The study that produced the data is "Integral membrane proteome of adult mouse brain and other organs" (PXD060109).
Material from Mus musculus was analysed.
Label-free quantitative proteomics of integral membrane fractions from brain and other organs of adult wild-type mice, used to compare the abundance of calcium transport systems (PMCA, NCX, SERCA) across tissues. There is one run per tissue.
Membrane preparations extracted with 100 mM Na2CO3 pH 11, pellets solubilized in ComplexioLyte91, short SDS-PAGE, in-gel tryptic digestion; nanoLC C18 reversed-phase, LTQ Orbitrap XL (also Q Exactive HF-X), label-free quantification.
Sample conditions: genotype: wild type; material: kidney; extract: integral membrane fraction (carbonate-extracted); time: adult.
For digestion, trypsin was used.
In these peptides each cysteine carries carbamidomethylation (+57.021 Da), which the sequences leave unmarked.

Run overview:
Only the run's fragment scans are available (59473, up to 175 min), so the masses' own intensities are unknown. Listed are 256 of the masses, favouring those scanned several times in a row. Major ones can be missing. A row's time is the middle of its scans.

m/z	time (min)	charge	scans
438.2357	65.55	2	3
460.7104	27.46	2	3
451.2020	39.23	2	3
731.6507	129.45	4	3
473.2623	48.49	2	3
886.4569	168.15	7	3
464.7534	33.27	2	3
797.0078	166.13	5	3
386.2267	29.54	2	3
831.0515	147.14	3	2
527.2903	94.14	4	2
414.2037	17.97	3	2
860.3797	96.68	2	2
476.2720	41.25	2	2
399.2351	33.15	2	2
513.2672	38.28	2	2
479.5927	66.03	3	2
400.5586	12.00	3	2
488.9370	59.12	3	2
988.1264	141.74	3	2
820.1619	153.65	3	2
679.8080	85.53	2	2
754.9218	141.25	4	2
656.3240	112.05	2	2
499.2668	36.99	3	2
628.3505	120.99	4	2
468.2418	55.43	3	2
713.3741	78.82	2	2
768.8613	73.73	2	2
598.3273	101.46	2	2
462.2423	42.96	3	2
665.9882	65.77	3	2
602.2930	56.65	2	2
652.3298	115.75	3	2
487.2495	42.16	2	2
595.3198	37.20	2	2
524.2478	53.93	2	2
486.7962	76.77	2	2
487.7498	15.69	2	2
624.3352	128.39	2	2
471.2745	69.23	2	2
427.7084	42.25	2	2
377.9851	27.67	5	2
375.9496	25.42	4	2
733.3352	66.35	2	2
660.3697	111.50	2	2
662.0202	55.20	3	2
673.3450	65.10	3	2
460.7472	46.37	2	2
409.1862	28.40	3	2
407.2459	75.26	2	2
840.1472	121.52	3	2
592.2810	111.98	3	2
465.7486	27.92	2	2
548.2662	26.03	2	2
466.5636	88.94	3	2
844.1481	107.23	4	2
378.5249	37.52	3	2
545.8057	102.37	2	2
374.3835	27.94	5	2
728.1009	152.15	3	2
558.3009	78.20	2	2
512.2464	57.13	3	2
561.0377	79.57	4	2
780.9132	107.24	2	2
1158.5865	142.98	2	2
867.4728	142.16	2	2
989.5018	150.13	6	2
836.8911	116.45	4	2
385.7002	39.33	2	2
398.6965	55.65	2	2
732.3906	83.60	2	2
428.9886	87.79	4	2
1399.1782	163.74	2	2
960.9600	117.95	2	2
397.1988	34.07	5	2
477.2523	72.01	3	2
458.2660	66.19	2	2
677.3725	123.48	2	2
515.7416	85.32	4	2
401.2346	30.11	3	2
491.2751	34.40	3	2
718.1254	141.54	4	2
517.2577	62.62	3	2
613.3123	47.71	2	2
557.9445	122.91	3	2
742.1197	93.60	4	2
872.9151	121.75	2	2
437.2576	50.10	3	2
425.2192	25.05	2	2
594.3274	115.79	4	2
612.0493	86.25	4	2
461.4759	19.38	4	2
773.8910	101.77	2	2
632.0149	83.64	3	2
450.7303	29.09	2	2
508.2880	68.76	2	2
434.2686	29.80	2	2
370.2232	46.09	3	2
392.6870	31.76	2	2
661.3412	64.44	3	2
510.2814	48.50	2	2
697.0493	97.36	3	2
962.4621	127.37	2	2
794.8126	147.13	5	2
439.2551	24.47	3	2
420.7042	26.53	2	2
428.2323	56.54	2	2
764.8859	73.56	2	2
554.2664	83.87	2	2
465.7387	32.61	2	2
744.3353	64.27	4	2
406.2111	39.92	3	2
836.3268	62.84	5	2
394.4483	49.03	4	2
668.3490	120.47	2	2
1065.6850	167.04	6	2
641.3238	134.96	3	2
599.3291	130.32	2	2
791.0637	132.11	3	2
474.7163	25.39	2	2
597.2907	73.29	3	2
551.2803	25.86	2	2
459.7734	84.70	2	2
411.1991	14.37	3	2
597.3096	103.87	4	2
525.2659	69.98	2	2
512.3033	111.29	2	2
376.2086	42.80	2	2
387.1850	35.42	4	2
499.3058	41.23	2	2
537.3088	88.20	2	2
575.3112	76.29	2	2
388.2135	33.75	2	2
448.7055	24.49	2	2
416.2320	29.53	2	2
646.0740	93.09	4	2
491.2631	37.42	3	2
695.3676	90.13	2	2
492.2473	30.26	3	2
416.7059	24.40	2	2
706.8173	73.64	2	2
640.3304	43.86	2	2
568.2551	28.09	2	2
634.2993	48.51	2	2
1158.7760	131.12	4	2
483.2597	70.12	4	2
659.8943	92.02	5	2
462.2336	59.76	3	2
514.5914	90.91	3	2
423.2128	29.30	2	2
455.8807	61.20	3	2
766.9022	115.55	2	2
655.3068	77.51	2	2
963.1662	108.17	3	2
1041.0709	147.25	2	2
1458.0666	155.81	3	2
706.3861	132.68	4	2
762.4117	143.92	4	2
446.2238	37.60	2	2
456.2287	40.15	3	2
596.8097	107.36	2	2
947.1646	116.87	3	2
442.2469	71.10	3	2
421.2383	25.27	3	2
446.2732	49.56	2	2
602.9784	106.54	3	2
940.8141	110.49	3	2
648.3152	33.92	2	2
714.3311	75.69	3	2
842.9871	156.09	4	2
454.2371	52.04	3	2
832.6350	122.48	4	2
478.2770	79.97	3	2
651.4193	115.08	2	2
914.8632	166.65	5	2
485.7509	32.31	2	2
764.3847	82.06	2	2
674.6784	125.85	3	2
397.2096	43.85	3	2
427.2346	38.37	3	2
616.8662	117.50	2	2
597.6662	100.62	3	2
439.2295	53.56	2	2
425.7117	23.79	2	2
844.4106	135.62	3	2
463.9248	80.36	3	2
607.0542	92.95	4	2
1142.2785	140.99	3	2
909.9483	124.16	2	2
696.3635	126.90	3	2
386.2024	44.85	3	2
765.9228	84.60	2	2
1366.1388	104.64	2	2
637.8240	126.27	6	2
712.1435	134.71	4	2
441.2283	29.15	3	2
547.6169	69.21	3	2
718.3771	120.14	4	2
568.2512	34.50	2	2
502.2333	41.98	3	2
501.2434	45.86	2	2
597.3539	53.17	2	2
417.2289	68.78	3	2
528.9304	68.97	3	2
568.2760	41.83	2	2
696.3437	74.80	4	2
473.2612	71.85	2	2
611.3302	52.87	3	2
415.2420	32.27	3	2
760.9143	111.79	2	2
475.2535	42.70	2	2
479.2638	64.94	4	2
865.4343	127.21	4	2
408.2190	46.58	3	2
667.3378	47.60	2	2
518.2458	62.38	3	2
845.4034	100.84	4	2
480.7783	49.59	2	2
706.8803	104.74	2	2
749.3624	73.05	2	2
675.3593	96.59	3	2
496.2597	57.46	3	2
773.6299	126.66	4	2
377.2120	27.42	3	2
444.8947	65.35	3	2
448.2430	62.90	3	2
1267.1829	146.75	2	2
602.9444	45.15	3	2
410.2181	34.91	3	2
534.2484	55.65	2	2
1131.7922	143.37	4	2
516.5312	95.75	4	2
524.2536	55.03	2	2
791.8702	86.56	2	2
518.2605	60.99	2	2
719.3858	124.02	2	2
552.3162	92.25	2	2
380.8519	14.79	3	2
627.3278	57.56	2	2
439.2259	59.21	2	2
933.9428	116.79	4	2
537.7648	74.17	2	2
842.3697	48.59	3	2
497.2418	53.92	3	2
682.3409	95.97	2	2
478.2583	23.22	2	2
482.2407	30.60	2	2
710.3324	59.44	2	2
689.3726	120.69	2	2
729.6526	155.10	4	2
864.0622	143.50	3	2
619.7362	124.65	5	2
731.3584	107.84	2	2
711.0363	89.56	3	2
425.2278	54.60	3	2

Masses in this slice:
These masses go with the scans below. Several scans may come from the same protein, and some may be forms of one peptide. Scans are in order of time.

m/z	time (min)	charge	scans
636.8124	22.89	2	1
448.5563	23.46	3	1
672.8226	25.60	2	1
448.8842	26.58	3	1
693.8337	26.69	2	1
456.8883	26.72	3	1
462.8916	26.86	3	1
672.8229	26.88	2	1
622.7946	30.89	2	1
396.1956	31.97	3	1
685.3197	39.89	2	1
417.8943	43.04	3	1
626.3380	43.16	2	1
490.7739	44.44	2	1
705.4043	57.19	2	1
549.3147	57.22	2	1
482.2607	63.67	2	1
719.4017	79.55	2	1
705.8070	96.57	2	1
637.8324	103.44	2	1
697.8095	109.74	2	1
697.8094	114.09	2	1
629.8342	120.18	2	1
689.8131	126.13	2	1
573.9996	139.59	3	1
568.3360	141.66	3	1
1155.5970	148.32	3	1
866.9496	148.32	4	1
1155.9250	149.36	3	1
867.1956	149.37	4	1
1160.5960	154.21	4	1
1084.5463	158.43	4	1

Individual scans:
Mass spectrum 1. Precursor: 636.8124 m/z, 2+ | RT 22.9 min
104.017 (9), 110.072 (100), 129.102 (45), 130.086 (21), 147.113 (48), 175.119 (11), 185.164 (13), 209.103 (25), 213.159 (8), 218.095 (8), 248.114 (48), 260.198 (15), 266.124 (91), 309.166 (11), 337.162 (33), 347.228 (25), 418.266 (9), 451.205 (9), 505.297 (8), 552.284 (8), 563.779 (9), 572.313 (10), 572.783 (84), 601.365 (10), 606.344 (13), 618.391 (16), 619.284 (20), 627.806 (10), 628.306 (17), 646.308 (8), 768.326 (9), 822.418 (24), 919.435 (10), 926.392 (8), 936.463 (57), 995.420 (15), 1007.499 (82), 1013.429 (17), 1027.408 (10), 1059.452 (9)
Assignments: 147.11 [y1], 260.20 [y2], 347.23 [y3], 418.27 [y4], 505.30 [y5], 606.34 [y6], 822.42 [y8], 936.46 [y9], 1007.50 [y10], 572.78 [y11++], 266.12 [b3], 337.16 [b4], 451.21 [b5], 768.33 [b8], 926.39 [b10], 1013.43 [b11], 129.10 [y1-H2O], 130.09 [y1-NH3], 919.44 [y9-NH3], 563.78 [y11-H2O++], 248.11 [b3-H2O], 995.42 [b11-H2O], 309.17 [a4], 627.81 [p-H2O++], 209.10 [internal-AH], 110.07 [immonium H]
Possible peptides:
- GAHANSETSASLK | confident
From: Solute carrier family 23 member 1 (Slc23a1, Q9Z2J0)

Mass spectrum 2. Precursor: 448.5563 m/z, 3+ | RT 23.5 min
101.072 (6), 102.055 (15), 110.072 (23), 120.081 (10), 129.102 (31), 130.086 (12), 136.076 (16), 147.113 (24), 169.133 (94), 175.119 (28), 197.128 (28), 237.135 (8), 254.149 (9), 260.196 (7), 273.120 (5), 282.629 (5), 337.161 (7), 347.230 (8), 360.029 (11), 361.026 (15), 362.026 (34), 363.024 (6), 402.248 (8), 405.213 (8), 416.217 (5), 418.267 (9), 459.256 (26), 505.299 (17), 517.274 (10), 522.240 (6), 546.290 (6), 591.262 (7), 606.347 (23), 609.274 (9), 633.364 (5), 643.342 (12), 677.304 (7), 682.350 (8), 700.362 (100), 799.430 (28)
Compared with scan 1, the neutral mass is about 71.04 Da heavier. Recurring here: that scan's y1, y2, y3, y4, y5 and y6. Moved by the same mass: that scan's b3 to 337.16 (b4 here), b5 to 522.24 (b6 here).
Assignments: 147.11 [y1], 260.20 [y2], 347.23 [y3], 418.27 [y4], 505.30 [y5], 606.35 [y6], 337.16 [b4], 522.24 [b6], 609.27 [b7], 129.10 [y1-H2O], 130.09 [y1-NH3], 591.26 [b7-H2O], 101.07 [a2], 273.12 [internal-ANS], 102.06 [immonium E], 110.07 [immonium H]
Possible peptides:
- AGAHANSETSASLK | confident
From: Solute carrier family 23 member 1 (Slc23a1, Q9Z2J0)

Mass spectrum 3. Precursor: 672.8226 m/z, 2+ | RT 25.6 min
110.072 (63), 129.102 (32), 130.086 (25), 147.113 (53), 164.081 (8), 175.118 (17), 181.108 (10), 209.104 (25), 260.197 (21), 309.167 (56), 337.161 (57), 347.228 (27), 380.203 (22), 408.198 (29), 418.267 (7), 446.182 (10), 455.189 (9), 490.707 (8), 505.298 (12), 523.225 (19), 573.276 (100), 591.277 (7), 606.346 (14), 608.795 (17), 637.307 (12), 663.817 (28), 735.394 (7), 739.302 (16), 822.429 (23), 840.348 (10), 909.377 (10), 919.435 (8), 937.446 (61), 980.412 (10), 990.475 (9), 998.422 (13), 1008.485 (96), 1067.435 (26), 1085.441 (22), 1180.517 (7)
Against scan 2, this peptide measures about 0.98 Da heavier. Recurring here: that scan's b4, y1, y2, y3, y4, y5 and y6. Shifted by that mass: that scan's b6 to 523.23.
Assignments: 147.11 [y1], 260.20 [y2], 347.23 [y3], 418.27 [y4], 505.30 [y5], 606.35 [y6], 735.39 [y7], 822.43 [y8], 937.45 [y9], 1008.49 [y10], 573.28 [y11++], 608.80 [y12++], 637.31 [y13++], 337.16 [b4], 408.20 [b5], 523.23 [b6], 739.30 [b8], 840.35 [b9], 998.42 [b11], 1085.44 [b12], 129.10 [y1-H2O], 130.09 [y1-NH3], 919.44 [y9-H2O], 990.48 [y10-H2O], 909.38 [b10-H2O], 455.19 [b10-H2O++], 980.41 [b11-H2O], 490.71 [b11-H2O++], 1067.44 [b12-H2O], 1180.52 [b13-H2O], 309.17 [a4], 380.20 [a5], 663.82 [p-H2O++], 181.11 [internal-AH-CO], 209.10 [internal-AH], 110.07 [immonium H]
Possible peptides:
- AGAHAN[Deamidated]SETSASLK | confident
From: Solute carrier family 23 member 1 (Slc23a1, Q9Z2J0)

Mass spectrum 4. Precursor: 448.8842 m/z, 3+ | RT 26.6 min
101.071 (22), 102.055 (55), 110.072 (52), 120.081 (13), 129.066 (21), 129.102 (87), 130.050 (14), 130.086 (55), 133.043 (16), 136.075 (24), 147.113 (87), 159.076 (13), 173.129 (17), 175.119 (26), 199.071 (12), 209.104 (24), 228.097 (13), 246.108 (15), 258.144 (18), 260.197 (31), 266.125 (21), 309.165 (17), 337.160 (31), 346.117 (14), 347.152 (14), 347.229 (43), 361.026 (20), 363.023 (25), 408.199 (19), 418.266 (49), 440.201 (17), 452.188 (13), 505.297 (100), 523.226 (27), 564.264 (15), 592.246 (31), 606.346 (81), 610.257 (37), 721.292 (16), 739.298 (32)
The same neutral mass as scan 3, at another charge. Shared peaks include that scan's b6, b8, y1, y2, y3, y4, y5 and y6.
Assignments: 147.11 [y1], 260.20 [y2], 347.23 [y3], 418.27 [y4], 505.30 [y5], 606.35 [y6], 129.07 [b2], 337.16 [b4], 408.20 [b5], 523.23 [b6], 610.26 [b7], 739.30 [b8], 129.10 [y1-H2O], 130.09 [y1-NH3], 592.25 [b7-H2O], 721.29 [b8-H2O], 101.07 [a2], 309.17 [a4], 159.08 [internal-SA], 209.10 [internal-AH], 228.10 [internal-SAS-H2O], 246.11 [internal-SAS], 266.13 [internal-GAH], 102.06 [immonium E], 110.07 [immonium H]
Possible peptides:
- AGAHAN[Deamidated]SETSASLK | confident
From: Solute carrier family 23 member 1 (Slc23a1, Q9Z2J0)

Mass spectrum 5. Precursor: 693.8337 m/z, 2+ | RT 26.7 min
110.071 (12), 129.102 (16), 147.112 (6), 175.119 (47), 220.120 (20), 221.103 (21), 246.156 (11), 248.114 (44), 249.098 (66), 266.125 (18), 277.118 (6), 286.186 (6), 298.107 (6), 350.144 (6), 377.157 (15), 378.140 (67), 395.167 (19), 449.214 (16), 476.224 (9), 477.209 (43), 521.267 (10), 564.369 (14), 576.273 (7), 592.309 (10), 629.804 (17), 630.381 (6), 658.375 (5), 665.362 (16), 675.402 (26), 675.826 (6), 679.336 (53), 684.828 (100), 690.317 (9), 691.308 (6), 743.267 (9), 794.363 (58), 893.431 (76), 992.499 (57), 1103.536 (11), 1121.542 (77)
Assignments: 175.12 [y1], 521.27 [y5], 592.31 [y6], 679.34 [y7], 794.36 [y8], 893.43 [y9], 992.50 [y10], 1121.54 [y11], 629.80 [y12++], 266.13 [b2], 395.17 [b3], 1103.54 [y11-H2O], 248.11 [b2-H2O], 249.10 [b2-NH3], 377.16 [b3-H2O], 378.14 [b3-NH3], 476.22 [b4-H2O], 477.21 [b4-NH3], 576.27 [b5-NH3], 690.32 [b6-H2O], 691.31 [b6-NH3], 684.83 [p-H2O++], 110.07 [immonium H]
Possible peptides:
- QHEVVDSAGTSTR | confident
From: Solute carrier family 23 member 1 (Slc23a1, Q9Z2J0)

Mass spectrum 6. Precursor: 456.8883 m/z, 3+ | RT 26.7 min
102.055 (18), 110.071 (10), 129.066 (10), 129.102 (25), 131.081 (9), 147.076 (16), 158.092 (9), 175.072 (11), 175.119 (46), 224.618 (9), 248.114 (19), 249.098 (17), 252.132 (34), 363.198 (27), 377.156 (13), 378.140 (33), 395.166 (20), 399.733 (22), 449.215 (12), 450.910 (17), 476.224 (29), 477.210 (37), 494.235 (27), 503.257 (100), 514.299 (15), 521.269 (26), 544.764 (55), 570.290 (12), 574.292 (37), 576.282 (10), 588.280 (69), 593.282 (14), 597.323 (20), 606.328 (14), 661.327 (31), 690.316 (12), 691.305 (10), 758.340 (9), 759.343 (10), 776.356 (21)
Against scan 5, this peptide measures about 18.01 Da lighter. Recurring here: that scan's b3 and y1. Moved by the same mass: that scan's y5 to 503.26, y6 to 574.29, y7 to 661.33, y8 to 776.36.
Assignments: 175.12 [y1], 363.20 [y3], 503.26 [y5], 252.13 [y5++], 574.29 [y6], 661.33 [y7], 776.36 [y8], 395.17 [b3], 494.24 [b4], 158.09 [y1-NH3], 758.34 [y8-H2O], 248.11 [b2-H2O], 249.10 [b2-NH3], 377.16 [b3-H2O], 378.14 [b3-NH3], 476.22 [b4-H2O], 477.21 [b4-NH3], 576.28 [b5-NH3], 690.32 [b6-H2O], 691.31 [b6-NH3], 129.07 [internal-AG], 102.06 [immonium E], 110.07 [immonium H]
Possible peptides:
- QHEVVDSAGT[Dehydrated]STR | likely
From: Solute carrier family 23 member 1 (Slc23a1, Q9Z2J0), if the peptide is right

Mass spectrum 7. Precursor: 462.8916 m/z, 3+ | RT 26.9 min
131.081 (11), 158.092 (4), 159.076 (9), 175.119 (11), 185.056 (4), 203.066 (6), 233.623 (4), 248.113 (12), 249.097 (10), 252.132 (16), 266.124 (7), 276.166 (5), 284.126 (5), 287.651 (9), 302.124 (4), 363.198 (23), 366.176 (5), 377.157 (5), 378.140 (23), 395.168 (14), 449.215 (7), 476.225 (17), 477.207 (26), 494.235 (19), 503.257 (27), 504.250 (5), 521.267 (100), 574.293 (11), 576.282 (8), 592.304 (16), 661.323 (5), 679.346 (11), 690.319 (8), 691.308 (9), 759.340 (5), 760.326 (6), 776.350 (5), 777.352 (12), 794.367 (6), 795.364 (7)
Same neutral mass as scan 5, at another charge and at about the same time. Recurring here: that scan's b2, b3, y1, y5, y6 and y8.
Assignments: 175.12 [y1], 276.17 [y2], 363.20 [y3], 521.27 [y5], 592.30 [y6], 794.37 [y8], 266.12 [b2], 395.17 [b3], 494.24 [b4], 795.36 [b7], 158.09 [y1-NH3], 503.26 [y5-H2O], 252.13 [y5-H2O++], 574.29 [y6-H2O], 287.65 [y6-H2O++], 661.32 [y7-H2O], 776.35 [y8-H2O], 248.11 [b2-H2O], 249.10 [b2-NH3], 377.16 [b3-H2O], 378.14 [b3-NH3], 476.23 [b4-H2O], 477.21 [b4-NH3], 576.28 [b5-NH3], 690.32 [b6-H2O], 691.31 [b6-NH3], 777.35 [b7-H2O], 131.08 [internal-SA-CO], 159.08 [internal-SA], 185.06 [internal-DS-H2O], 203.07 [internal-DS], 366.18 [internal-HEV]
Possible peptides:
- QHEVVDSAGTSTR | confident
From: Solute carrier family 23 member 1 (Slc23a1, Q9Z2J0)

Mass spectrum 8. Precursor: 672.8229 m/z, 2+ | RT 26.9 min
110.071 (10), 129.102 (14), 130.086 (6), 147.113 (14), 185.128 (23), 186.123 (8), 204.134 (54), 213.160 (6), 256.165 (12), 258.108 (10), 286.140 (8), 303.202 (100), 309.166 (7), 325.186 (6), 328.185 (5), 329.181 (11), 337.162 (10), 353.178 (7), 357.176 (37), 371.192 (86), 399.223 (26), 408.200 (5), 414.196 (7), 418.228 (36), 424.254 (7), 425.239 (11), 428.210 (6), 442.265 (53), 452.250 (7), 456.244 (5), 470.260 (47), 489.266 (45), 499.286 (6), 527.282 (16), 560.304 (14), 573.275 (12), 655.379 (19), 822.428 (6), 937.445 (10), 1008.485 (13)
The same neutral mass as scan 4, at another charge and at about the same time. Shared peaks include that scan's b4, b5 and y1.
Assignments: 147.11 [y1], 822.43 [y8], 937.45 [y9], 1008.49 [y10], 573.28 [y11++], 337.16 [b4], 408.20 [b5], 129.10 [y1-H2O], 130.09 [y1-NH3], 309.17 [a4], 110.07 [immonium H]
Possible peptides:
- AGAHAN[Deamidated]SETSASLK | probable
From: Solute carrier family 23 member 1 (Slc23a1, Q9Z2J0)

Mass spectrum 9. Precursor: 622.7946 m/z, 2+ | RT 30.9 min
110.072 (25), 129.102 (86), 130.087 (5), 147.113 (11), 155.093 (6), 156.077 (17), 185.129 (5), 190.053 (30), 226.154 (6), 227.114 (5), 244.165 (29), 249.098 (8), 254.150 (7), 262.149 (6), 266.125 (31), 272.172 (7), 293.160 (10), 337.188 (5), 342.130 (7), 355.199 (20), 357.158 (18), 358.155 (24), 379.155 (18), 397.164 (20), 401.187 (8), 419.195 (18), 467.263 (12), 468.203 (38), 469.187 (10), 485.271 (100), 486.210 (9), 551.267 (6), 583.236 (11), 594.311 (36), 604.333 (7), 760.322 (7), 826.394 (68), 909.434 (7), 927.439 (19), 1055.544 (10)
Assignments: 147.11 [y1], 244.17 [y2], 485.27 [y5], 826.39 [y8], 927.44 [y9], 1055.54 [y10], 190.05 [b1], 419.20 [b3], 760.32 [b6], 129.10 [y1-H2O], 130.09 [y1-NH3], 226.15 [y2-H2O], 467.26 [y5-H2O], 909.43 [y9-H2O], 254.15 [b2-CH4SO], 355.20 [b3-CH4SO], 401.19 [b3-H2O], 342.13 [internal-PED], 583.24 [internal-PEDPGS]
Possible peptides:
- [Acetyl]-M[Oxidation]KTPEDPGSPK | confident
From: Solute carrier family 23 member 1 (Slc23a1, Q9Z2J0)

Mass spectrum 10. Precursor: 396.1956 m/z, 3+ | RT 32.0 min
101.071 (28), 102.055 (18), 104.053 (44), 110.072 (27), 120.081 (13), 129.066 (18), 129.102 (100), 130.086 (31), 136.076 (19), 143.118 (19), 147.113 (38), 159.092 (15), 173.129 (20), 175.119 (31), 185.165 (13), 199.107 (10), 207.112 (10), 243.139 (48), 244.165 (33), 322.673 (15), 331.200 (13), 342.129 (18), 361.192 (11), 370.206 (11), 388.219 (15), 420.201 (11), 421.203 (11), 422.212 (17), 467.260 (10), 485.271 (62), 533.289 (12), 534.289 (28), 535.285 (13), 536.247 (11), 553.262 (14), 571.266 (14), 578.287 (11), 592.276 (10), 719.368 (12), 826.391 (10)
Against scan 9, the neutral mass is about 58.01 Da lighter. The peaks in common include that scan's y1, y2, y5 and y8. Moved by the same mass: that scan's b3 to 361.19.
Assignments: 147.11 [y1], 244.17 [y2], 331.20 [y3], 388.22 [y4], 485.27 [y5], 243.14 [y5++], 826.39 [y8], 361.19 [b3], 129.10 [y1-H2O], 130.09 [y1-NH3], 370.21 [y4-H2O], 467.26 [y5-H2O], 342.13 [internal-PED], 102.06 [immonium E], 104.05 [immonium M]
Possible peptides:
- MKTPEDPGSPK | confident
From: Solute carrier family 23 member 1 (Slc23a1, Q9Z2J0)

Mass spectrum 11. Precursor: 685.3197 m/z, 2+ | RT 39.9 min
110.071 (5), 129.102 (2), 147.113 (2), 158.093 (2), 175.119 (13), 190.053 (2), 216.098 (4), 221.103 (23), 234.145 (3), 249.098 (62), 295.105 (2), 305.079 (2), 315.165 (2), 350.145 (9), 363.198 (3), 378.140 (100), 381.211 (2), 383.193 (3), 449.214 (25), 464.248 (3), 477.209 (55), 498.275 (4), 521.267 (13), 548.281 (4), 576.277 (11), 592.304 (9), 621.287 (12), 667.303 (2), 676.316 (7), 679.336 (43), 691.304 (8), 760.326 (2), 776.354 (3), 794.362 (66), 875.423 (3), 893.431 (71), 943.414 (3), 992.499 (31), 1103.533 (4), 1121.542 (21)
Against scan 5, the neutral mass is about 17.03 Da lighter. Recurring here: scan 5's y1, y5, y6, y7, y8, y9, y10 and y11. Moved by the same mass: that scan's b2 to 249.10, b3 to 378.14.
Assignments: 175.12 [y1], 363.20 [y3], 464.25 [y4], 521.27 [y5], 592.30 [y6], 679.34 [y7], 794.36 [y8], 893.43 [y9], 992.50 [y10], 1121.54 [y11], 249.10 [b2], 378.14 [b3], 477.21 [b4], 576.28 [b5], 691.30 [b6], 158.09 [y1-NH3], 776.35 [y8-H2O], 875.42 [y9-H2O], 1103.53 [y11-H2O], 621.29 [y12-NH3++], 760.33 [b7-H2O], 221.10 [a2], 350.15 [a3], 449.21 [a4], 548.28 [a5], 676.32 [p-H2O++], 216.10 [internal-SAG], 110.07 [immonium H]
Possible peptides:
- [Gln->pyro-Glu]-QHEVVDSAGTSTR | confident
From: Solute carrier family 23 member 1 (Slc23a1, Q9Z2J0)

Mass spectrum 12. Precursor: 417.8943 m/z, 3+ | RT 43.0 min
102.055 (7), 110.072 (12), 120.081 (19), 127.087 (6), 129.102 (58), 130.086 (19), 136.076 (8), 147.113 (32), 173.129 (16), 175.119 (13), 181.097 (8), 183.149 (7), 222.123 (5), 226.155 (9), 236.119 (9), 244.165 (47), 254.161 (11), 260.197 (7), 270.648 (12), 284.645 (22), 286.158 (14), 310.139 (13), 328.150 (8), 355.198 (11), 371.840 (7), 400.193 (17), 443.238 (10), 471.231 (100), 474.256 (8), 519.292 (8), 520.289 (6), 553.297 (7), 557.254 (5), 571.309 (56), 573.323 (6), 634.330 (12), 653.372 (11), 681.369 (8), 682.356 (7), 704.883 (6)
Assignments: 147.11 [y1], 244.17 [y2], 474.26 [y4], 571.31 [y5], 286.16 [y5++], 400.19 [b3], 471.23 [b4], 236.12 [b4++], 284.65 [b5++], 681.37 [b6], 129.10 [y1-H2O], 130.09 [y1-NH3], 226.16 [y2-H2O], 355.20 [y3-H2O], 553.30 [y5-H2O], 443.24 [a4], 653.37 [a6], 310.14 [internal-PTE-H2O], 328.15 [internal-PTE], 102.06 [immonium E]
Possible peptides:
- DRQAPLPTEPK | confident
From: Solute carrier family 23 member 1 (Slc23a1, Q9Z2J0)

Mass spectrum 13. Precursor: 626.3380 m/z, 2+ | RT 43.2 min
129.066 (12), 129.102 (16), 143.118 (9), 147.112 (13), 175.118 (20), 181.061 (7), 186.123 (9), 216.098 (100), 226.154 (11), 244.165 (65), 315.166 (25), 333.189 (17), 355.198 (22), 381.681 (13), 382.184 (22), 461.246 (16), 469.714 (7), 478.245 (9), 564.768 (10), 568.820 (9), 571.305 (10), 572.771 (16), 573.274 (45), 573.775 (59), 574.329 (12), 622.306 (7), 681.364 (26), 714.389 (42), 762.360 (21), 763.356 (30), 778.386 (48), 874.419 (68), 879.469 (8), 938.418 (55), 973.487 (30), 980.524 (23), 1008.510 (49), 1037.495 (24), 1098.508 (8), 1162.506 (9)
Same neutral mass as scan 12, at another charge and at about the same time. The peaks in common include that scan's b6, y1, y2 and y5.
Assignments: 147.11 [y1], 244.17 [y2], 571.31 [y5], 980.52 [y9], 568.82 [y10++], 681.36 [b6], 879.47 [b8], 1008.51 [b9], 129.10 [y1-H2O], 226.15 [y2-H2O], 355.20 [y3-H2O], 382.18 [b3-H2O]
Possible peptides:
- DRQAPLPTEPK | confident
From: Solute carrier family 23 member 1 (Slc23a1, Q9Z2J0)
Apparently also in the isolation window: TNVCGM[Oxidation]IQGTR (2+, m/z 626.79): 175.12 [y1], 216.10 [b2], 315.17 [b3], 461.25 [y4], 574.33 [y5], 778.39 [y7], 938.42 [y8]

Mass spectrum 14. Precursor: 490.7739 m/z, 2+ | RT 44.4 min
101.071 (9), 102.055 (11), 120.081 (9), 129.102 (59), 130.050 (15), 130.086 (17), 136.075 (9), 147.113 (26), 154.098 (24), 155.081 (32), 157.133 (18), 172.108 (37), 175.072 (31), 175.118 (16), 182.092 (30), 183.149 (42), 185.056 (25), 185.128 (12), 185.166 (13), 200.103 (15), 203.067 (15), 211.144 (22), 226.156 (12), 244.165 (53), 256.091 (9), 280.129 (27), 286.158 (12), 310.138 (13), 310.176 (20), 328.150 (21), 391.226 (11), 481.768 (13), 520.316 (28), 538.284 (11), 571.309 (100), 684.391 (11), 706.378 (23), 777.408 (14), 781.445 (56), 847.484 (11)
Relative to scan 12, this peptide measures about 271.13 Da lighter. Shared peaks include that scan's y1, y2, y5 and y5++. Shifted by that mass: scan 12's b4 to 200.10 (b2 here).
Assignments: 147.11 [y1], 244.17 [y2], 571.31 [y5], 286.16 [y5++], 684.39 [y6], 781.45 [y7], 391.23 [y7++], 200.10 [b2], 129.10 [y1-H2O], 130.09 [y1-NH3], 226.16 [y2-H2O], 182.09 [b2-H2O], 280.13 [b3-NH3], 101.07 [a1], 172.11 [a2], 481.77 [p-H2O++], 183.15 [internal-PL-CO], 211.14 [internal-PL], 310.14 [internal-PTE-H2O], 328.15 [internal-PTE], 538.28 [internal-PLPTE], 102.06 [immonium E]
Possible peptides:
- QAPLPTEPK | confident
From: Solute carrier family 23 member 1 (Slc23a1, Q9Z2J0)

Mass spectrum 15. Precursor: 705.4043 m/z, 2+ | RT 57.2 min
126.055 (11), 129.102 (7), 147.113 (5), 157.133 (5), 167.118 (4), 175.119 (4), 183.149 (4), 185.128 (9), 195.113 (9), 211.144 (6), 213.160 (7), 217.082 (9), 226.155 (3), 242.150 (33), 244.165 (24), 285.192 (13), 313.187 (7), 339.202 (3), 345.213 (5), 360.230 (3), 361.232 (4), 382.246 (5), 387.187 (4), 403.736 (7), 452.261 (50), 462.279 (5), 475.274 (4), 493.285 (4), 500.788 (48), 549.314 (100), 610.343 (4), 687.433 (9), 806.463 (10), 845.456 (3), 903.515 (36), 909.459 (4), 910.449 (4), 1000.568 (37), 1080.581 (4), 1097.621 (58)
Assignments: 175.12 [y1], 610.34 [y5], 806.46 [y7], 403.74 [y7++], 903.52 [y8], 452.26 [y8++], 1000.57 [y9], 500.79 [y9++], 1097.62 [y10], 549.31 [y10++], 185.13 [b2], 242.15 [b3], 313.19 [b4], 167.12 [b2-H2O], 157.13 [a2], 285.19 [a4], 195.11 [internal-PP]
Possible peptides:
- LAGAPPPPVHAINR | confident
From: Solute carrier family 23 member 1 (Slc23a1, Q9Z2J0)

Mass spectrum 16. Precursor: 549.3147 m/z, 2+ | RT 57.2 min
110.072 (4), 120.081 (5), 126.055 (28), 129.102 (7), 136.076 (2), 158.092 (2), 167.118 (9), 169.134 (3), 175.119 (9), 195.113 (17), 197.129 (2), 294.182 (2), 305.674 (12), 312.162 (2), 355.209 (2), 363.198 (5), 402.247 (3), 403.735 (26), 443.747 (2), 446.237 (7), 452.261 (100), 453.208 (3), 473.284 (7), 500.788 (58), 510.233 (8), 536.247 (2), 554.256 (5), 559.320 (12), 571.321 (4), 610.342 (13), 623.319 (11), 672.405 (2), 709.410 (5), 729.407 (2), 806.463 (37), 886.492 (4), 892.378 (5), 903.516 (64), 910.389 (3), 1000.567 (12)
Relative to scan 15, this peptide measures about 312.18 Da lighter. Recurring here: scan 15's y1, y5, y7, y7++, y8, y8++, y9 and y9++.
Assignments: 175.12 [y1], 402.25 [y3], 473.28 [y4], 610.34 [y5], 305.67 [y5++], 709.41 [y6], 355.21 [y6++], 806.46 [y7], 403.74 [y7++], 903.52 [y8], 452.26 [y8++], 1000.57 [y9], 500.79 [y9++], 195.11 [b2], 158.09 [y1-NH3], 886.49 [y8-NH3], 443.75 [y8-NH3++], 167.12 [a2], 169.13 [internal-PV-CO], 197.13 [internal-PV], 294.18 [internal-PPV], 110.07 [immonium H]
Possible peptides:
- PPPPVHAINR | confident
From: Solute carrier family 23 member 1 (Slc23a1, Q9Z2J0)

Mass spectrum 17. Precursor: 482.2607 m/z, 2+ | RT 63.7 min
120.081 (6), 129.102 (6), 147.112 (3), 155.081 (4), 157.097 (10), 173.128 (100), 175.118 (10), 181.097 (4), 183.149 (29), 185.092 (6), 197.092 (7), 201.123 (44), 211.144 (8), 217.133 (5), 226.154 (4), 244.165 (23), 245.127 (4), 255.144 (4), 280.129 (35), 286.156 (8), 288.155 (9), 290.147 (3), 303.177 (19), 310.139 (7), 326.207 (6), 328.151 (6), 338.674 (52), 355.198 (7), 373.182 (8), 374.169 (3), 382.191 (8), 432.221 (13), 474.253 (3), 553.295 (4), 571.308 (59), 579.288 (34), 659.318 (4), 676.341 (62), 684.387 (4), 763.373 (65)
Against scan 14, the neutral mass is about 17.03 Da lighter. Shared peaks include that scan's y1, y2, y5, y5++ and y6.
Assignments: 147.11 [y1], 244.17 [y2], 474.25 [y4], 571.31 [y5], 286.16 [y5++], 684.39 [y6], 280.13 [b3], 129.10 [y1-H2O], 226.15 [y2-H2O], 355.20 [y3-H2O], 553.30 [y5-H2O], 155.08 [a2], 310.14 [internal-PTE-H2O], 328.15 [internal-PTE]
Possible peptides:
- [Gln->pyro-Glu]-QAPLPTEPK | confident
From: Solute carrier family 23 member 1 (Slc23a1, Q9Z2J0)

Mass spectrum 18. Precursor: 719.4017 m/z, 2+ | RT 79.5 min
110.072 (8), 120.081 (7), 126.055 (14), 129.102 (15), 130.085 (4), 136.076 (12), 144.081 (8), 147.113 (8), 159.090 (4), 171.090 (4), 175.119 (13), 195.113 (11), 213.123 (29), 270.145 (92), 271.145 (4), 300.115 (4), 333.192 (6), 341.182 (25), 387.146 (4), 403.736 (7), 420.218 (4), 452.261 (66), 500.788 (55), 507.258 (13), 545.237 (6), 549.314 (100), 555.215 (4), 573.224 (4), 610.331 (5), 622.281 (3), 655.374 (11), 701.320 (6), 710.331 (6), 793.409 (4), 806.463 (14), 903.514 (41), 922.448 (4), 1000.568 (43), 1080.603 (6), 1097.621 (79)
Compared with scan 15, the neutral mass is about 27.99 Da heavier. Recurring here: scan 15's y7, y7++, y8, y8++, y9, y9++, y10 and y10++. Moved by the same mass: that scan's b2 to 213.12, b3 to 270.15, b4 to 341.18.
Assignments: 175.12 [y1], 806.46 [y7], 403.74 [y7++], 903.51 [y8], 452.26 [y8++], 1000.57 [y9], 500.79 [y9++], 1097.62 [y10], 549.31 [y10++], 213.12 [b2], 270.15 [b3], 341.18 [b4], 1080.60 [y10-NH3], 195.11 [b2-H2O], 110.07 [immonium H]
Possible peptides:
- [Formyl]-LAGAPPPPVHAINR | probable
From: Solute carrier family 23 member 1 (Slc23a1, Q9Z2J0)

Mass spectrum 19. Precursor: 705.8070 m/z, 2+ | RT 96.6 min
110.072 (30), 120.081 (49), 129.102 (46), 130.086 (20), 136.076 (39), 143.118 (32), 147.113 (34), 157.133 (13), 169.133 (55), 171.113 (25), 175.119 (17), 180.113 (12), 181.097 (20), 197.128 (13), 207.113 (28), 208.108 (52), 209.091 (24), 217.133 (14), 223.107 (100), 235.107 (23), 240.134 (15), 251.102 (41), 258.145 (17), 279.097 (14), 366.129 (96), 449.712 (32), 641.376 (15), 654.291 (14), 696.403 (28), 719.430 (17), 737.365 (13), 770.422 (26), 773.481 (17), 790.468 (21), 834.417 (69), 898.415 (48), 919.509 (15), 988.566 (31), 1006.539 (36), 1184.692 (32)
Assignments: 147.11 [y1], 654.29 [y6], 898.42 [y8], 449.71 [y8++], 251.10 [b2], 366.13 [b3], 129.10 [y1-H2O], 130.09 [y1-NH3], 737.37 [y7-CH4SO], 834.42 [y8-CH4SO], 223.11 [a2], 120.08 [immonium F], 136.08 [immonium Y]
Possible peptides:
- SYDFPFGM[Oxidation]GM[Oxidation]VK | probable
From: Solute carrier family 23 member 1 (Slc23a1, Q9Z2J0)

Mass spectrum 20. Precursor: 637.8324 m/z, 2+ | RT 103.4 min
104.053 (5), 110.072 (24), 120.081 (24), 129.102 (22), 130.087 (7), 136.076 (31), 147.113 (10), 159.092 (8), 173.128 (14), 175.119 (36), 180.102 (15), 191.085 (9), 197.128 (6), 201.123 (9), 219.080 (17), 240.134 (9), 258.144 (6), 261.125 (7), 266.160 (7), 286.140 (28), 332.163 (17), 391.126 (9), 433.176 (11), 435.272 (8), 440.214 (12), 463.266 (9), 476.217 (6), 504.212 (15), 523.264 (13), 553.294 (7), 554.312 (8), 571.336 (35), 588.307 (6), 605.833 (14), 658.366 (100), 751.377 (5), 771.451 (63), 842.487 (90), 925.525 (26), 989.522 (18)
Assignments: 175.12 [y1], 571.34 [y4], 658.37 [y5], 771.45 [y6], 842.49 [y7], 989.52 [y8], 286.14 [b3], 433.18 [b4], 504.21 [b5], 554.31 [y4-NH3], 925.53 [y8-CH4SO], 440.21 [b5-CH4SO], 258.14 [a3], 476.22 [a5], 605.83 [p-CH4SO++], 173.13 [internal-IS-CO], 191.09 [internal-M[Oxidation]A-CO], 201.12 [internal-IS], 219.08 [internal-M[Oxidation]A], 261.13 [internal-IM[Oxidation]], 332.16 [internal-IM[Oxidation]A], 104.05 [immonium M], 159.09 [immonium W]
Possible peptides:
- GDIM[Oxidation]AISPWIR | confident
From: Solute carrier family 23 member 1 (Slc23a1, Q9Z2J0)

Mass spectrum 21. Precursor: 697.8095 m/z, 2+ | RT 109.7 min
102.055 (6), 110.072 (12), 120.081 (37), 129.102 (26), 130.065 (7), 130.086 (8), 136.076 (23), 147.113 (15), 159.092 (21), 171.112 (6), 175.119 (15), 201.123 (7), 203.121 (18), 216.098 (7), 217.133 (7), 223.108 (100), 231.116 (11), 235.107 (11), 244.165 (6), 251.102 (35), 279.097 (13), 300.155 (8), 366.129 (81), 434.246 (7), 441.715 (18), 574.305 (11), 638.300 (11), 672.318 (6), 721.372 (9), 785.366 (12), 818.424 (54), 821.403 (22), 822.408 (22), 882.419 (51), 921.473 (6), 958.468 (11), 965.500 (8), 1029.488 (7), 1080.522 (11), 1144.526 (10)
Relative to scan 19, the neutral mass is about 16.00 Da lighter. Recurring here: that scan's b2, b3 and y1. Shifted by that mass, divided by the ion's charge: scan 19's y6 to 638.30, y8 to 882.42, y8++ to 441.72.
Assignments: 147.11 [y1], 434.25 [y4], 638.30 [y6], 785.37 [y7], 882.42 [y8], 441.72 [y8++], 1029.49 [y9], 1144.53 [y10], 251.10 [b2], 366.13 [b3], 129.10 [y1-H2O], 130.09 [y1-NH3], 574.31 [y6-CH4SO], 721.37 [y7-CH4SO], 818.42 [y8-CH4SO], 1080.52 [y10-CH4SO], 223.11 [a2], 203.12 [internal-MV-CO], 231.12 [internal-MV], 279.10 [internal-YD], 120.08 [immonium F], 136.08 [immonium Y]
Possible peptides:
- SYDFPFGM[Oxidation]GMVK | probable
- SYDFPFGMGM[Oxidation]VK | unlikely
Localization is not certain.
From: Solute carrier family 23 member 1 (Slc23a1, Q9Z2J0)

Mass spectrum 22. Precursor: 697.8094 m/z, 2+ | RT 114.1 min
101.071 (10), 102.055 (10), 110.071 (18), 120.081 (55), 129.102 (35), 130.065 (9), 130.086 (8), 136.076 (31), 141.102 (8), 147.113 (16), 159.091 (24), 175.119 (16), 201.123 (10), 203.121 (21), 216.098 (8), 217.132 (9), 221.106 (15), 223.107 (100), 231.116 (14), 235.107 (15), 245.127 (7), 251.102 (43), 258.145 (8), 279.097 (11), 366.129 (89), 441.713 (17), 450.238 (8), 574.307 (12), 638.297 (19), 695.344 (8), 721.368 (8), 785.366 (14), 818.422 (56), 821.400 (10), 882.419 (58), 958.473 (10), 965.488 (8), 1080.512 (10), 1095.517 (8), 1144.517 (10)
The same precursor as scan 21, but 4 min later. A modification may sit on another residue here, which would move the fragments between the two sites. The peaks in common include scan 21's b2, b3, y1, y6, y7, y8, y8++ and y10.
Assignments: 147.11 [y1], 450.24 [y4], 638.30 [y6], 785.37 [y7], 882.42 [y8], 441.71 [y8++], 1144.52 [y10], 251.10 [b2], 366.13 [b3], 129.10 [y1-H2O], 130.09 [y1-NH3], 721.37 [y7-CH4SO], 818.42 [y8-CH4SO], 965.49 [y9-CH4SO], 1080.51 [y10-CH4SO], 223.11 [a2], 217.13 [internal-FP-CO], 245.13 [internal-FP], 279.10 [internal-YD], 120.08 [immonium F], 136.08 [immonium Y]
Possible peptides:
- SYDFPFGMGM[Oxidation]VK | probable
From: Solute carrier family 23 member 1 (Slc23a1, Q9Z2J0)

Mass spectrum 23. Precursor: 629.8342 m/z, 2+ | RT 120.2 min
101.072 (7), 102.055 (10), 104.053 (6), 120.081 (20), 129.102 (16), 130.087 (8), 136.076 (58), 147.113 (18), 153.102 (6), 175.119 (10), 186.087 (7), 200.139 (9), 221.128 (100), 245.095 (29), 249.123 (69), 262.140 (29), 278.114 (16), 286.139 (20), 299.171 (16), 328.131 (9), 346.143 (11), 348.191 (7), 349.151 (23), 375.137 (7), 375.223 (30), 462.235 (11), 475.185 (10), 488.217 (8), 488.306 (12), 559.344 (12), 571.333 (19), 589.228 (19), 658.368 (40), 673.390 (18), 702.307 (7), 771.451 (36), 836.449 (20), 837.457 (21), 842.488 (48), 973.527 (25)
Compared with scan 20, this peptide measures about 16.00 Da lighter. Shared peaks include that scan's b3, y1, y4, y5, y6 and y7. Shifted by that mass: that scan's b5 to 488.22, y8 to 973.53.
Assignments: 175.12 [y1], 571.33 [y4], 658.37 [y5], 771.45 [y6], 842.49 [y7], 973.53 [y8], 286.14 [b3], 488.22 [b5], 104.05 [immonium M]
Possible peptides:
- GDIMAISPWIR | confident
From: Solute carrier family 23 member 1 (Slc23a1, Q9Z2J0)
Apparently also in the isolation window: TFVPM[Oxidation]TENIYNAIIDK (3+, m/z 628.99): 147.11 [y1], 249.12 [b2], 262.14 [y2], 348.19 [b3], 375.22 [y3], 488.31 [y4], 559.34 [y5], 673.39 [y6], 836.45 [y7]

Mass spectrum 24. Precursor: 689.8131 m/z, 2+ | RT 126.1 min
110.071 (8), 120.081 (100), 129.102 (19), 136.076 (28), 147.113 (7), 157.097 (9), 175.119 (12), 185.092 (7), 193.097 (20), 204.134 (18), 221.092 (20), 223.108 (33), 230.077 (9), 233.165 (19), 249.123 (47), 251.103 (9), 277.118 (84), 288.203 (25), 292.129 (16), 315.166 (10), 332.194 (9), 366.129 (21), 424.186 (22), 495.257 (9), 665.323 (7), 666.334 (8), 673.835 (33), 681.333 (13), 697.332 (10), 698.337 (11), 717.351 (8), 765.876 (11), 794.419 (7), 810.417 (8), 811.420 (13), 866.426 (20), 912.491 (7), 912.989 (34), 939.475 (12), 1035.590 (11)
Compared with scan 22, this peptide measures about 15.99 Da lighter. The peaks in common include that scan's b2, b3 and y1. Shifted by that mass: scan 22's y8 to 866.43.
Assignments: 147.11 [y1], 866.43 [y8], 251.10 [b2], 366.13 [b3], 129.10 [y1-H2O], 223.11 [a2], 120.08 [immonium F], 136.08 [immonium Y]
Possible peptides:
- SYDFPFGMGMVK | probable
From: Solute carrier family 23 member 1 (Slc23a1, Q9Z2J0)
Apparently also in the isolation window: FEFIPSPGNHFIWYQGK (3+, m/z 689.68): 204.13 [y2], 277.12 [b2], 332.19 [y3], 424.19 [b3], 495.26 [y4], 681.33 [y5], 794.42 [y6]

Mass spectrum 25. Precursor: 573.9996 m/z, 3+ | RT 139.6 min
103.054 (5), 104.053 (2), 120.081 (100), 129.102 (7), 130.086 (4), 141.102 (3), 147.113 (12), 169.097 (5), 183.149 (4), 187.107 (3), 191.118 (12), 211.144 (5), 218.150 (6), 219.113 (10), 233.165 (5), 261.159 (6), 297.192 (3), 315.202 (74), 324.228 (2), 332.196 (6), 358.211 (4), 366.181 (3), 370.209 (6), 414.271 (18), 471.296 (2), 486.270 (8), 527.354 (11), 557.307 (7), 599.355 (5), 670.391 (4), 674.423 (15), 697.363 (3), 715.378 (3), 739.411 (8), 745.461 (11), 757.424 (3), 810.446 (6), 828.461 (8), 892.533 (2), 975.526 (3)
Assignments: 147.11 [y1], 218.15 [y2], 315.20 [y3], 414.27 [y4], 527.35 [y5], 674.42 [y6], 745.46 [y7], 892.53 [y8], 211.14 [b2], 324.23 [b3], 471.30 [b4], 599.36 [b5], 670.39 [b6], 757.42 [b7], 828.46 [b8], 975.53 [b9], 129.10 [y1-H2O], 130.09 [y1-NH3], 297.19 [y3-H2O], 739.41 [b7-H2O], 810.45 [b8-H2O], 183.15 [a2], 141.10 [internal-PA-CO], 169.10 [internal-PA], 191.12 [internal-AF-CO], 219.11 [internal-AF], 233.17 [internal-LF-CO], 261.16 [internal-LF], 332.20 [internal-AFL], 358.21 [internal-PLF], 366.18 [internal-FAF], 486.27 [internal-PLFQ], 557.31 [internal-PLFQA], 120.08 [immonium F]
Possible peptides:
- LPLFQASAFAFLVPAK | confident
From: Solute carrier family 23 member 1 (Slc23a1, Q9Z2J0)

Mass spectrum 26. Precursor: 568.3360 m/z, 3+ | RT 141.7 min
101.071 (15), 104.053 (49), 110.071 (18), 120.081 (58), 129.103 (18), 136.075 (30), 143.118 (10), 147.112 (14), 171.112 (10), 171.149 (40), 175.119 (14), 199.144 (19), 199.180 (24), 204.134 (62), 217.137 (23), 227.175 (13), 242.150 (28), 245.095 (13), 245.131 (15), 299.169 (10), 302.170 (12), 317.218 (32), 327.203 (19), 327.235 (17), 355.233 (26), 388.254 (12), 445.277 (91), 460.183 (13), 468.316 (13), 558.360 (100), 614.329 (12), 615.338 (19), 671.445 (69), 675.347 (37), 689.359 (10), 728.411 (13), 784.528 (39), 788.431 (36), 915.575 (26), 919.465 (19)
Assignments: 147.11 [y1], 204.13 [y2], 317.22 [y3], 388.25 [y4], 445.28 [y5], 558.36 [y6], 671.45 [y7], 784.53 [y8], 915.58 [y9], 199.14 [b2], 327.20 [b3], 675.35 [b7], 788.43 [b8], 919.47 [b9], 129.10 [y1-H2O], 171.15 [a2], 143.12 [internal-GI-CO], 171.11 [internal-GI], 199.18 [internal-LI-CO], 217.14 [internal-IM-CO], 227.18 [internal-LI], 242.15 [internal-AGI], 245.13 [internal-IM], 299.17 [internal-GAGI], 355.23 [internal-ILGA], 101.07 [immonium Q], 104.05 [immonium M], 136.08 [immonium Y]
Possible peptides:
- VVQYGAGIMLILGAIGK | confident
From: Solute carrier family 23 member 1 (Slc23a1, Q9Z2J0)

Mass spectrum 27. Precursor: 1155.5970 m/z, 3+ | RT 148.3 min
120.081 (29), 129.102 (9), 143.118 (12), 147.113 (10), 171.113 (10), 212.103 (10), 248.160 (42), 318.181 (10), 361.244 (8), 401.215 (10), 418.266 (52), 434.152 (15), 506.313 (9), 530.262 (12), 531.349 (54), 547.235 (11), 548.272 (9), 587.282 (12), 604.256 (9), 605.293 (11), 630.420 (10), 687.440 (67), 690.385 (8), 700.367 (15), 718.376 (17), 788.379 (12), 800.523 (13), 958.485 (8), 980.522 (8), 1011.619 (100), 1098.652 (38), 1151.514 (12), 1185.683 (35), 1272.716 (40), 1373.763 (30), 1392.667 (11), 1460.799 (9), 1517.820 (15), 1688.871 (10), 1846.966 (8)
Assignments: 147.11 [y1], 248.16 [y2], 361.24 [y3], 418.27 [y4], 531.35 [y5], 630.42 [y6], 687.44 [y7], 800.52 [y8], 1011.62 [y10], 506.31 [y10++], 1098.65 [y11], 1185.68 [y12], 1272.72 [y13], 1373.76 [y14], 1460.80 [y15], 1517.82 [y16], 1688.87 [y18], 980.52 [y21++], 171.11 [b2], 318.18 [b3], 548.27 [b5], 605.29 [b6], 718.38 [b7], 1151.51 [b10], 1392.67 [b13], 129.10 [y1-H2O], 401.22 [b4-H2O], 530.26 [b5-H2O], 587.28 [b6-H2O], 700.37 [b7-H2O], 143.12 [a2], 690.39 [a7], 212.10 [internal-PN], 434.15 [internal-ICC], 547.24 [internal-ICCI], 120.08 [immonium F]
Possible peptides:
- GIFTEGICCIIAGLLGTGNGSTSSSPNIGVLGITK | confident
From: Solute carrier family 23 member 1 (Slc23a1, Q9Z2J0)

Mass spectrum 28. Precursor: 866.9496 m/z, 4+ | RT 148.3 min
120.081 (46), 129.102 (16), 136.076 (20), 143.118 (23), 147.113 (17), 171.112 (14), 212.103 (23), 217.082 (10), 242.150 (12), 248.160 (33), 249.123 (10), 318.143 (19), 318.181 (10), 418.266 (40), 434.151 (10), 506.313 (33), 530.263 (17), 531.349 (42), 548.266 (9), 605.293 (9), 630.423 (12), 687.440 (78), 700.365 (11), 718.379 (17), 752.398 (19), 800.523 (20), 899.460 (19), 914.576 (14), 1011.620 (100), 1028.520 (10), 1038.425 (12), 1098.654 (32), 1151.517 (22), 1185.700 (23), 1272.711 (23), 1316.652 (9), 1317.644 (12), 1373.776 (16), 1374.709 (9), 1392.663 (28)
Same neutral mass as scan 27, in a different charge state and at about the same time. Shared peaks include that scan's y6, y7, y8, y10, y10++, y11, y13 and y14.
Assignments: 147.11 [y1], 248.16 [y2], 418.27 [y4], 531.35 [y5], 630.42 [y6], 687.44 [y7], 800.52 [y8], 914.58 [y9], 1011.62 [y10], 506.31 [y10++], 1098.65 [y11], 1272.71 [y13], 1373.78 [y14], 171.11 [b2], 318.18 [b3], 548.27 [b5], 605.29 [b6], 718.38 [b7], 1038.43 [b9], 1151.52 [b10], 1392.66 [b13], 129.10 [y1-H2O], 530.26 [b5-H2O], 700.37 [b7-H2O], 1317.64 [b12-H2O], 143.12 [a2], 212.10 [internal-PN], 242.15 [internal-IAG], 249.12 [internal-FT], 434.15 [internal-ICC], 120.08 [immonium F]
Possible peptides:
- GIFTEGICCIIAGLLGTGNGSTSSSPNIGVLGITK | confident
From: Solute carrier family 23 member 1 (Slc23a1, Q9Z2J0)

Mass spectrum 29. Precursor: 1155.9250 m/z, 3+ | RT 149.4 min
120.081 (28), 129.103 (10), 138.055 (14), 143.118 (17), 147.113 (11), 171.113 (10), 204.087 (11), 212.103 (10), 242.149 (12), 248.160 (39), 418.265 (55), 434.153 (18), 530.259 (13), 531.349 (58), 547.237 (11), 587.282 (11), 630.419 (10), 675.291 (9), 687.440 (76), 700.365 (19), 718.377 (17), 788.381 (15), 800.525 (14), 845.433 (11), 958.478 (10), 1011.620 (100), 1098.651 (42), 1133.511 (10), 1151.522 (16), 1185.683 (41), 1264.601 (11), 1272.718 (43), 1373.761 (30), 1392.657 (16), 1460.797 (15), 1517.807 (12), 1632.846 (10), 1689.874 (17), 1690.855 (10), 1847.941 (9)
Compared with scan 28, the neutral mass is about 0.98 Da heavier. Shared peaks include that scan's y5, y6, y7, y8, y10, y11, y13 and y14.
Assignments: 147.11 [y1], 248.16 [y2], 418.27 [y4], 531.35 [y5], 630.42 [y6], 687.44 [y7], 800.53 [y8], 1011.62 [y10], 1098.65 [y11], 1185.68 [y12], 1272.72 [y13], 1373.76 [y14], 1460.80 [y15], 1517.81 [y16], 1632.85 [y17], 1689.87 [y18], 845.43 [y18++], 1847.94 [y20], 171.11 [b2], 718.38 [b7], 1151.52 [b10], 1264.60 [b11], 1392.66 [b13], 129.10 [y1-H2O], 530.26 [b5-H2O], 587.28 [b6-H2O], 700.37 [b7-H2O], 1133.51 [b10-H2O], 143.12 [a2], 212.10 [internal-PN], 242.15 [internal-IAG], 434.15 [internal-ICC], 547.24 [internal-ICCI], 120.08 [immonium F]
Possible peptides:
- GIFTEGICCIIAGLLGTGN[Deamidated]GSTSSSPNIGVLGITK | confident
From: Solute carrier family 23 member 1 (Slc23a1, Q9Z2J0)

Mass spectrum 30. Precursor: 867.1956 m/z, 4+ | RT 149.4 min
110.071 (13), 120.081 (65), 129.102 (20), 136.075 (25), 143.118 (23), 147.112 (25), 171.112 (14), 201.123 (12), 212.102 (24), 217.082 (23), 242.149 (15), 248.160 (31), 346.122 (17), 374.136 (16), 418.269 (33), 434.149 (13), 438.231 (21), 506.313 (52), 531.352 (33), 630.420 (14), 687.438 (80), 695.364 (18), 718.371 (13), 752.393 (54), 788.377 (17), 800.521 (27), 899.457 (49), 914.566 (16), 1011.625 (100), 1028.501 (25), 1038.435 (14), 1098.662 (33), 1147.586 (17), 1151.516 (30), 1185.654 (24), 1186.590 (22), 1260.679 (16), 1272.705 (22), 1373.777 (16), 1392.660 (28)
The same neutral mass as scan 29, at another charge and at about the same time. The peaks in common include scan 29's y5, y6, y7, y8, y10, y11, y13 and y14.
Assignments: 147.11 [y1], 248.16 [y2], 418.27 [y4], 531.35 [y5], 630.42 [y6], 687.44 [y7], 800.52 [y8], 914.57 [y9], 1011.63 [y10], 506.31 [y10++], 1098.66 [y11], 1272.71 [y13], 1373.78 [y14], 171.11 [b2], 718.37 [b7], 1038.44 [b9], 1151.52 [b10], 1392.66 [b13], 129.10 [y1-H2O], 201.12 [y4-NH3++], 143.12 [a2], 212.10 [internal-PN], 242.15 [internal-IAG], 434.15 [internal-ICC], 120.08 [immonium F]
Possible peptides:
- GIFTEGICCIIAGLLGTGN[Deamidated]GSTSSSPNIGVLGITK | probable
From: Solute carrier family 23 member 1 (Slc23a1, Q9Z2J0)

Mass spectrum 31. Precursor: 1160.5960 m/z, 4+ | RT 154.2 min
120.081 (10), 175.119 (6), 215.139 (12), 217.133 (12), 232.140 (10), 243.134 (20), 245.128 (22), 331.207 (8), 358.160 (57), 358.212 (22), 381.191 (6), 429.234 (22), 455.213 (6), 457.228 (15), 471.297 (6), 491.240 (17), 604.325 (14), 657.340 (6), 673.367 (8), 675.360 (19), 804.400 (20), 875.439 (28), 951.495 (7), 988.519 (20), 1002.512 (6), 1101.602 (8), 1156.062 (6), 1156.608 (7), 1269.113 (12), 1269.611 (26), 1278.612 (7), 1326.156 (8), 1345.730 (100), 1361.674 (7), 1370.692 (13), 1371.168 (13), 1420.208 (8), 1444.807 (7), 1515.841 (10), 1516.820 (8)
Assignments: 175.12 [y1], 232.14 [y2], 331.21 [y3], 491.24 [y4], 604.33 [y5], 675.36 [y6], 804.40 [y7], 875.44 [y8], 988.52 [y9], 1101.60 [y10], 1345.73 [y12], 673.37 [y12++], 1444.81 [y13], 1515.84 [y14], 243.13 [b2], 358.16 [b3], 457.23 [b4], 215.14 [a2], 429.23 [a4], 217.13 [internal-PF-CO], 245.13 [internal-PF], 358.21 [internal-PFL], 381.19 [internal-PPW], 471.30 [internal-PFLL], 657.34 [internal-PPWYL], 120.08 [immonium F]
Possible peptides:
- IEDVPPWYLCILLGFQHYLTCFSGTIAVPFLLAEALCVGR | probable
From: Solute carrier family 23 member 1 (Slc23a1, Q9Z2J0)

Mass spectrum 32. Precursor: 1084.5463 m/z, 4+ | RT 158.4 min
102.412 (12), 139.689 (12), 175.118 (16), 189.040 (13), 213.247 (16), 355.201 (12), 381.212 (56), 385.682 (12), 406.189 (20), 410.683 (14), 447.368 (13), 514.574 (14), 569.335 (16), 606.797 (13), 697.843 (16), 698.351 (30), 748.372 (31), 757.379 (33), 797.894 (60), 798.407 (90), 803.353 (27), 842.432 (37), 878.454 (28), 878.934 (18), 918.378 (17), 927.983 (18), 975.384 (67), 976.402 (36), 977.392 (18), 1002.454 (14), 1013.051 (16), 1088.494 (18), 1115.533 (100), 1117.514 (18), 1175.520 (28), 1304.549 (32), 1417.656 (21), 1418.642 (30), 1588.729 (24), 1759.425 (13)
Assignments: 175.12 [y1], 406.19 [y3], 803.35 [y6], 918.38 [y7], 975.38 [y8], 1088.49 [y9], 1175.52 [y10], 1304.55 [y11], 1417.66 [y12], 1002.45 [b8], 1115.53 [b9], 569.34 [internal-PTVTVA]
Possible peptides:
- IPYPCQWGLPTVTVAAVLGMFSATLAGIIESIGDYYACAR selected as M+3 | probable
From: Solute carrier family 23 member 1 (Slc23a1, Q9Z2J0)

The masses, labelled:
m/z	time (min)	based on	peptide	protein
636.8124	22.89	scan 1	GAHANSETSASLK	Slc23a1
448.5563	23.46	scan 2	AGAHANSETSASLK	Slc23a1
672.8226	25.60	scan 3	AGAHAN[Deamidated]SETSASLK	Slc23a1
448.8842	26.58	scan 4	AGAHAN[Deamidated]SETSASLK	Slc23a1
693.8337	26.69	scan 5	QHEVVDSAGTSTR	Slc23a1
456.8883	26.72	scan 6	QHEVVDSAGT[Dehydrated]STR (uncertain)	Slc23a1, if the peptide is right
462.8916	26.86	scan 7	QHEVVDSAGTSTR	Slc23a1
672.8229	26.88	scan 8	AGAHAN[Deamidated]SETSASLK	Slc23a1
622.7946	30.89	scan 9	[Acetyl]-M[Oxidation]KTPEDPGSPK	Slc23a1
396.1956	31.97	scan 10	MKTPEDPGSPK	Slc23a1
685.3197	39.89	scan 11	[Gln->pyro-Glu]-QHEVVDSAGTSTR	Slc23a1
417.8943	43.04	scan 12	DRQAPLPTEPK	Slc23a1
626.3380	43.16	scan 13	DRQAPLPTEPK	Slc23a1
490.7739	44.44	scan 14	QAPLPTEPK	Slc23a1
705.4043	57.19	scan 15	LAGAPPPPVHAINR	Slc23a1
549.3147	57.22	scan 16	PPPPVHAINR	Slc23a1
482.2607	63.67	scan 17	[Gln->pyro-Glu]-QAPLPTEPK	Slc23a1
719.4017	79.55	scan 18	[Formyl]-LAGAPPPPVHAINR	Slc23a1
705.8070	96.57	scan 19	SYDFPFGM[Oxidation]GM[Oxidation]VK	Slc23a1
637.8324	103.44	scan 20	GDIM[Oxidation]AISPWIR	Slc23a1
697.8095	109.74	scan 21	SYDFPFGM[Oxidation]GMVK (site uncertain)	Slc23a1
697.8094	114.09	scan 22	SYDFPFGMGM[Oxidation]VK	Slc23a1
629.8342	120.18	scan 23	GDIMAISPWIR	Slc23a1
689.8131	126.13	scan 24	SYDFPFGMGMVK	Slc23a1
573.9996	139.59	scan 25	LPLFQASAFAFLVPAK	Slc23a1
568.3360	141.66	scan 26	VVQYGAGIMLILGAIGK	Slc23a1
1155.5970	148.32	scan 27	GIFTEGICCIIAGLLGTGNGSTSSSPNIGVLGITK	Slc23a1
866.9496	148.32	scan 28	GIFTEGICCIIAGLLGTGNGSTSSSPNIGVLGITK	Slc23a1
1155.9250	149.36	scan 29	GIFTEGICCIIAGLLGTGN[Deamidated]GSTSSSPNIGVLGITK	Slc23a1
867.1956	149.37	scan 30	GIFTEGICCIIAGLLGTGN[Deamidated]GSTSSSPNIGVLGITK	Slc23a1
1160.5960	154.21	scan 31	IEDVPPWYLCILLGFQHYLTCFSGTIAVPFLLAEALCVGR	Slc23a1
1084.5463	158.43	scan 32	IPYPCQWGLPTVTVAAVLGMFSATLAGIIESIGDYYACAR selected as M+3	Slc23a1

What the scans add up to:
- Scans 1, 2, 3, 4, 5, 7, 8, 9, 10, 11, 12, 13, 14, 15, 16, 17, 18, 19, 20, 21, 22, 23, 24, 25, 26, 27, 28, 29, 30, 31 and 32: 15 peptides of Solute carrier family 23 member 1 (Slc23a1, Q9Z2J0). These scans cover residues 1-35, 42-81, 111-126, 301-400, 406-422 and 536-561 of its 605 residues. Scan 6 may belong here too.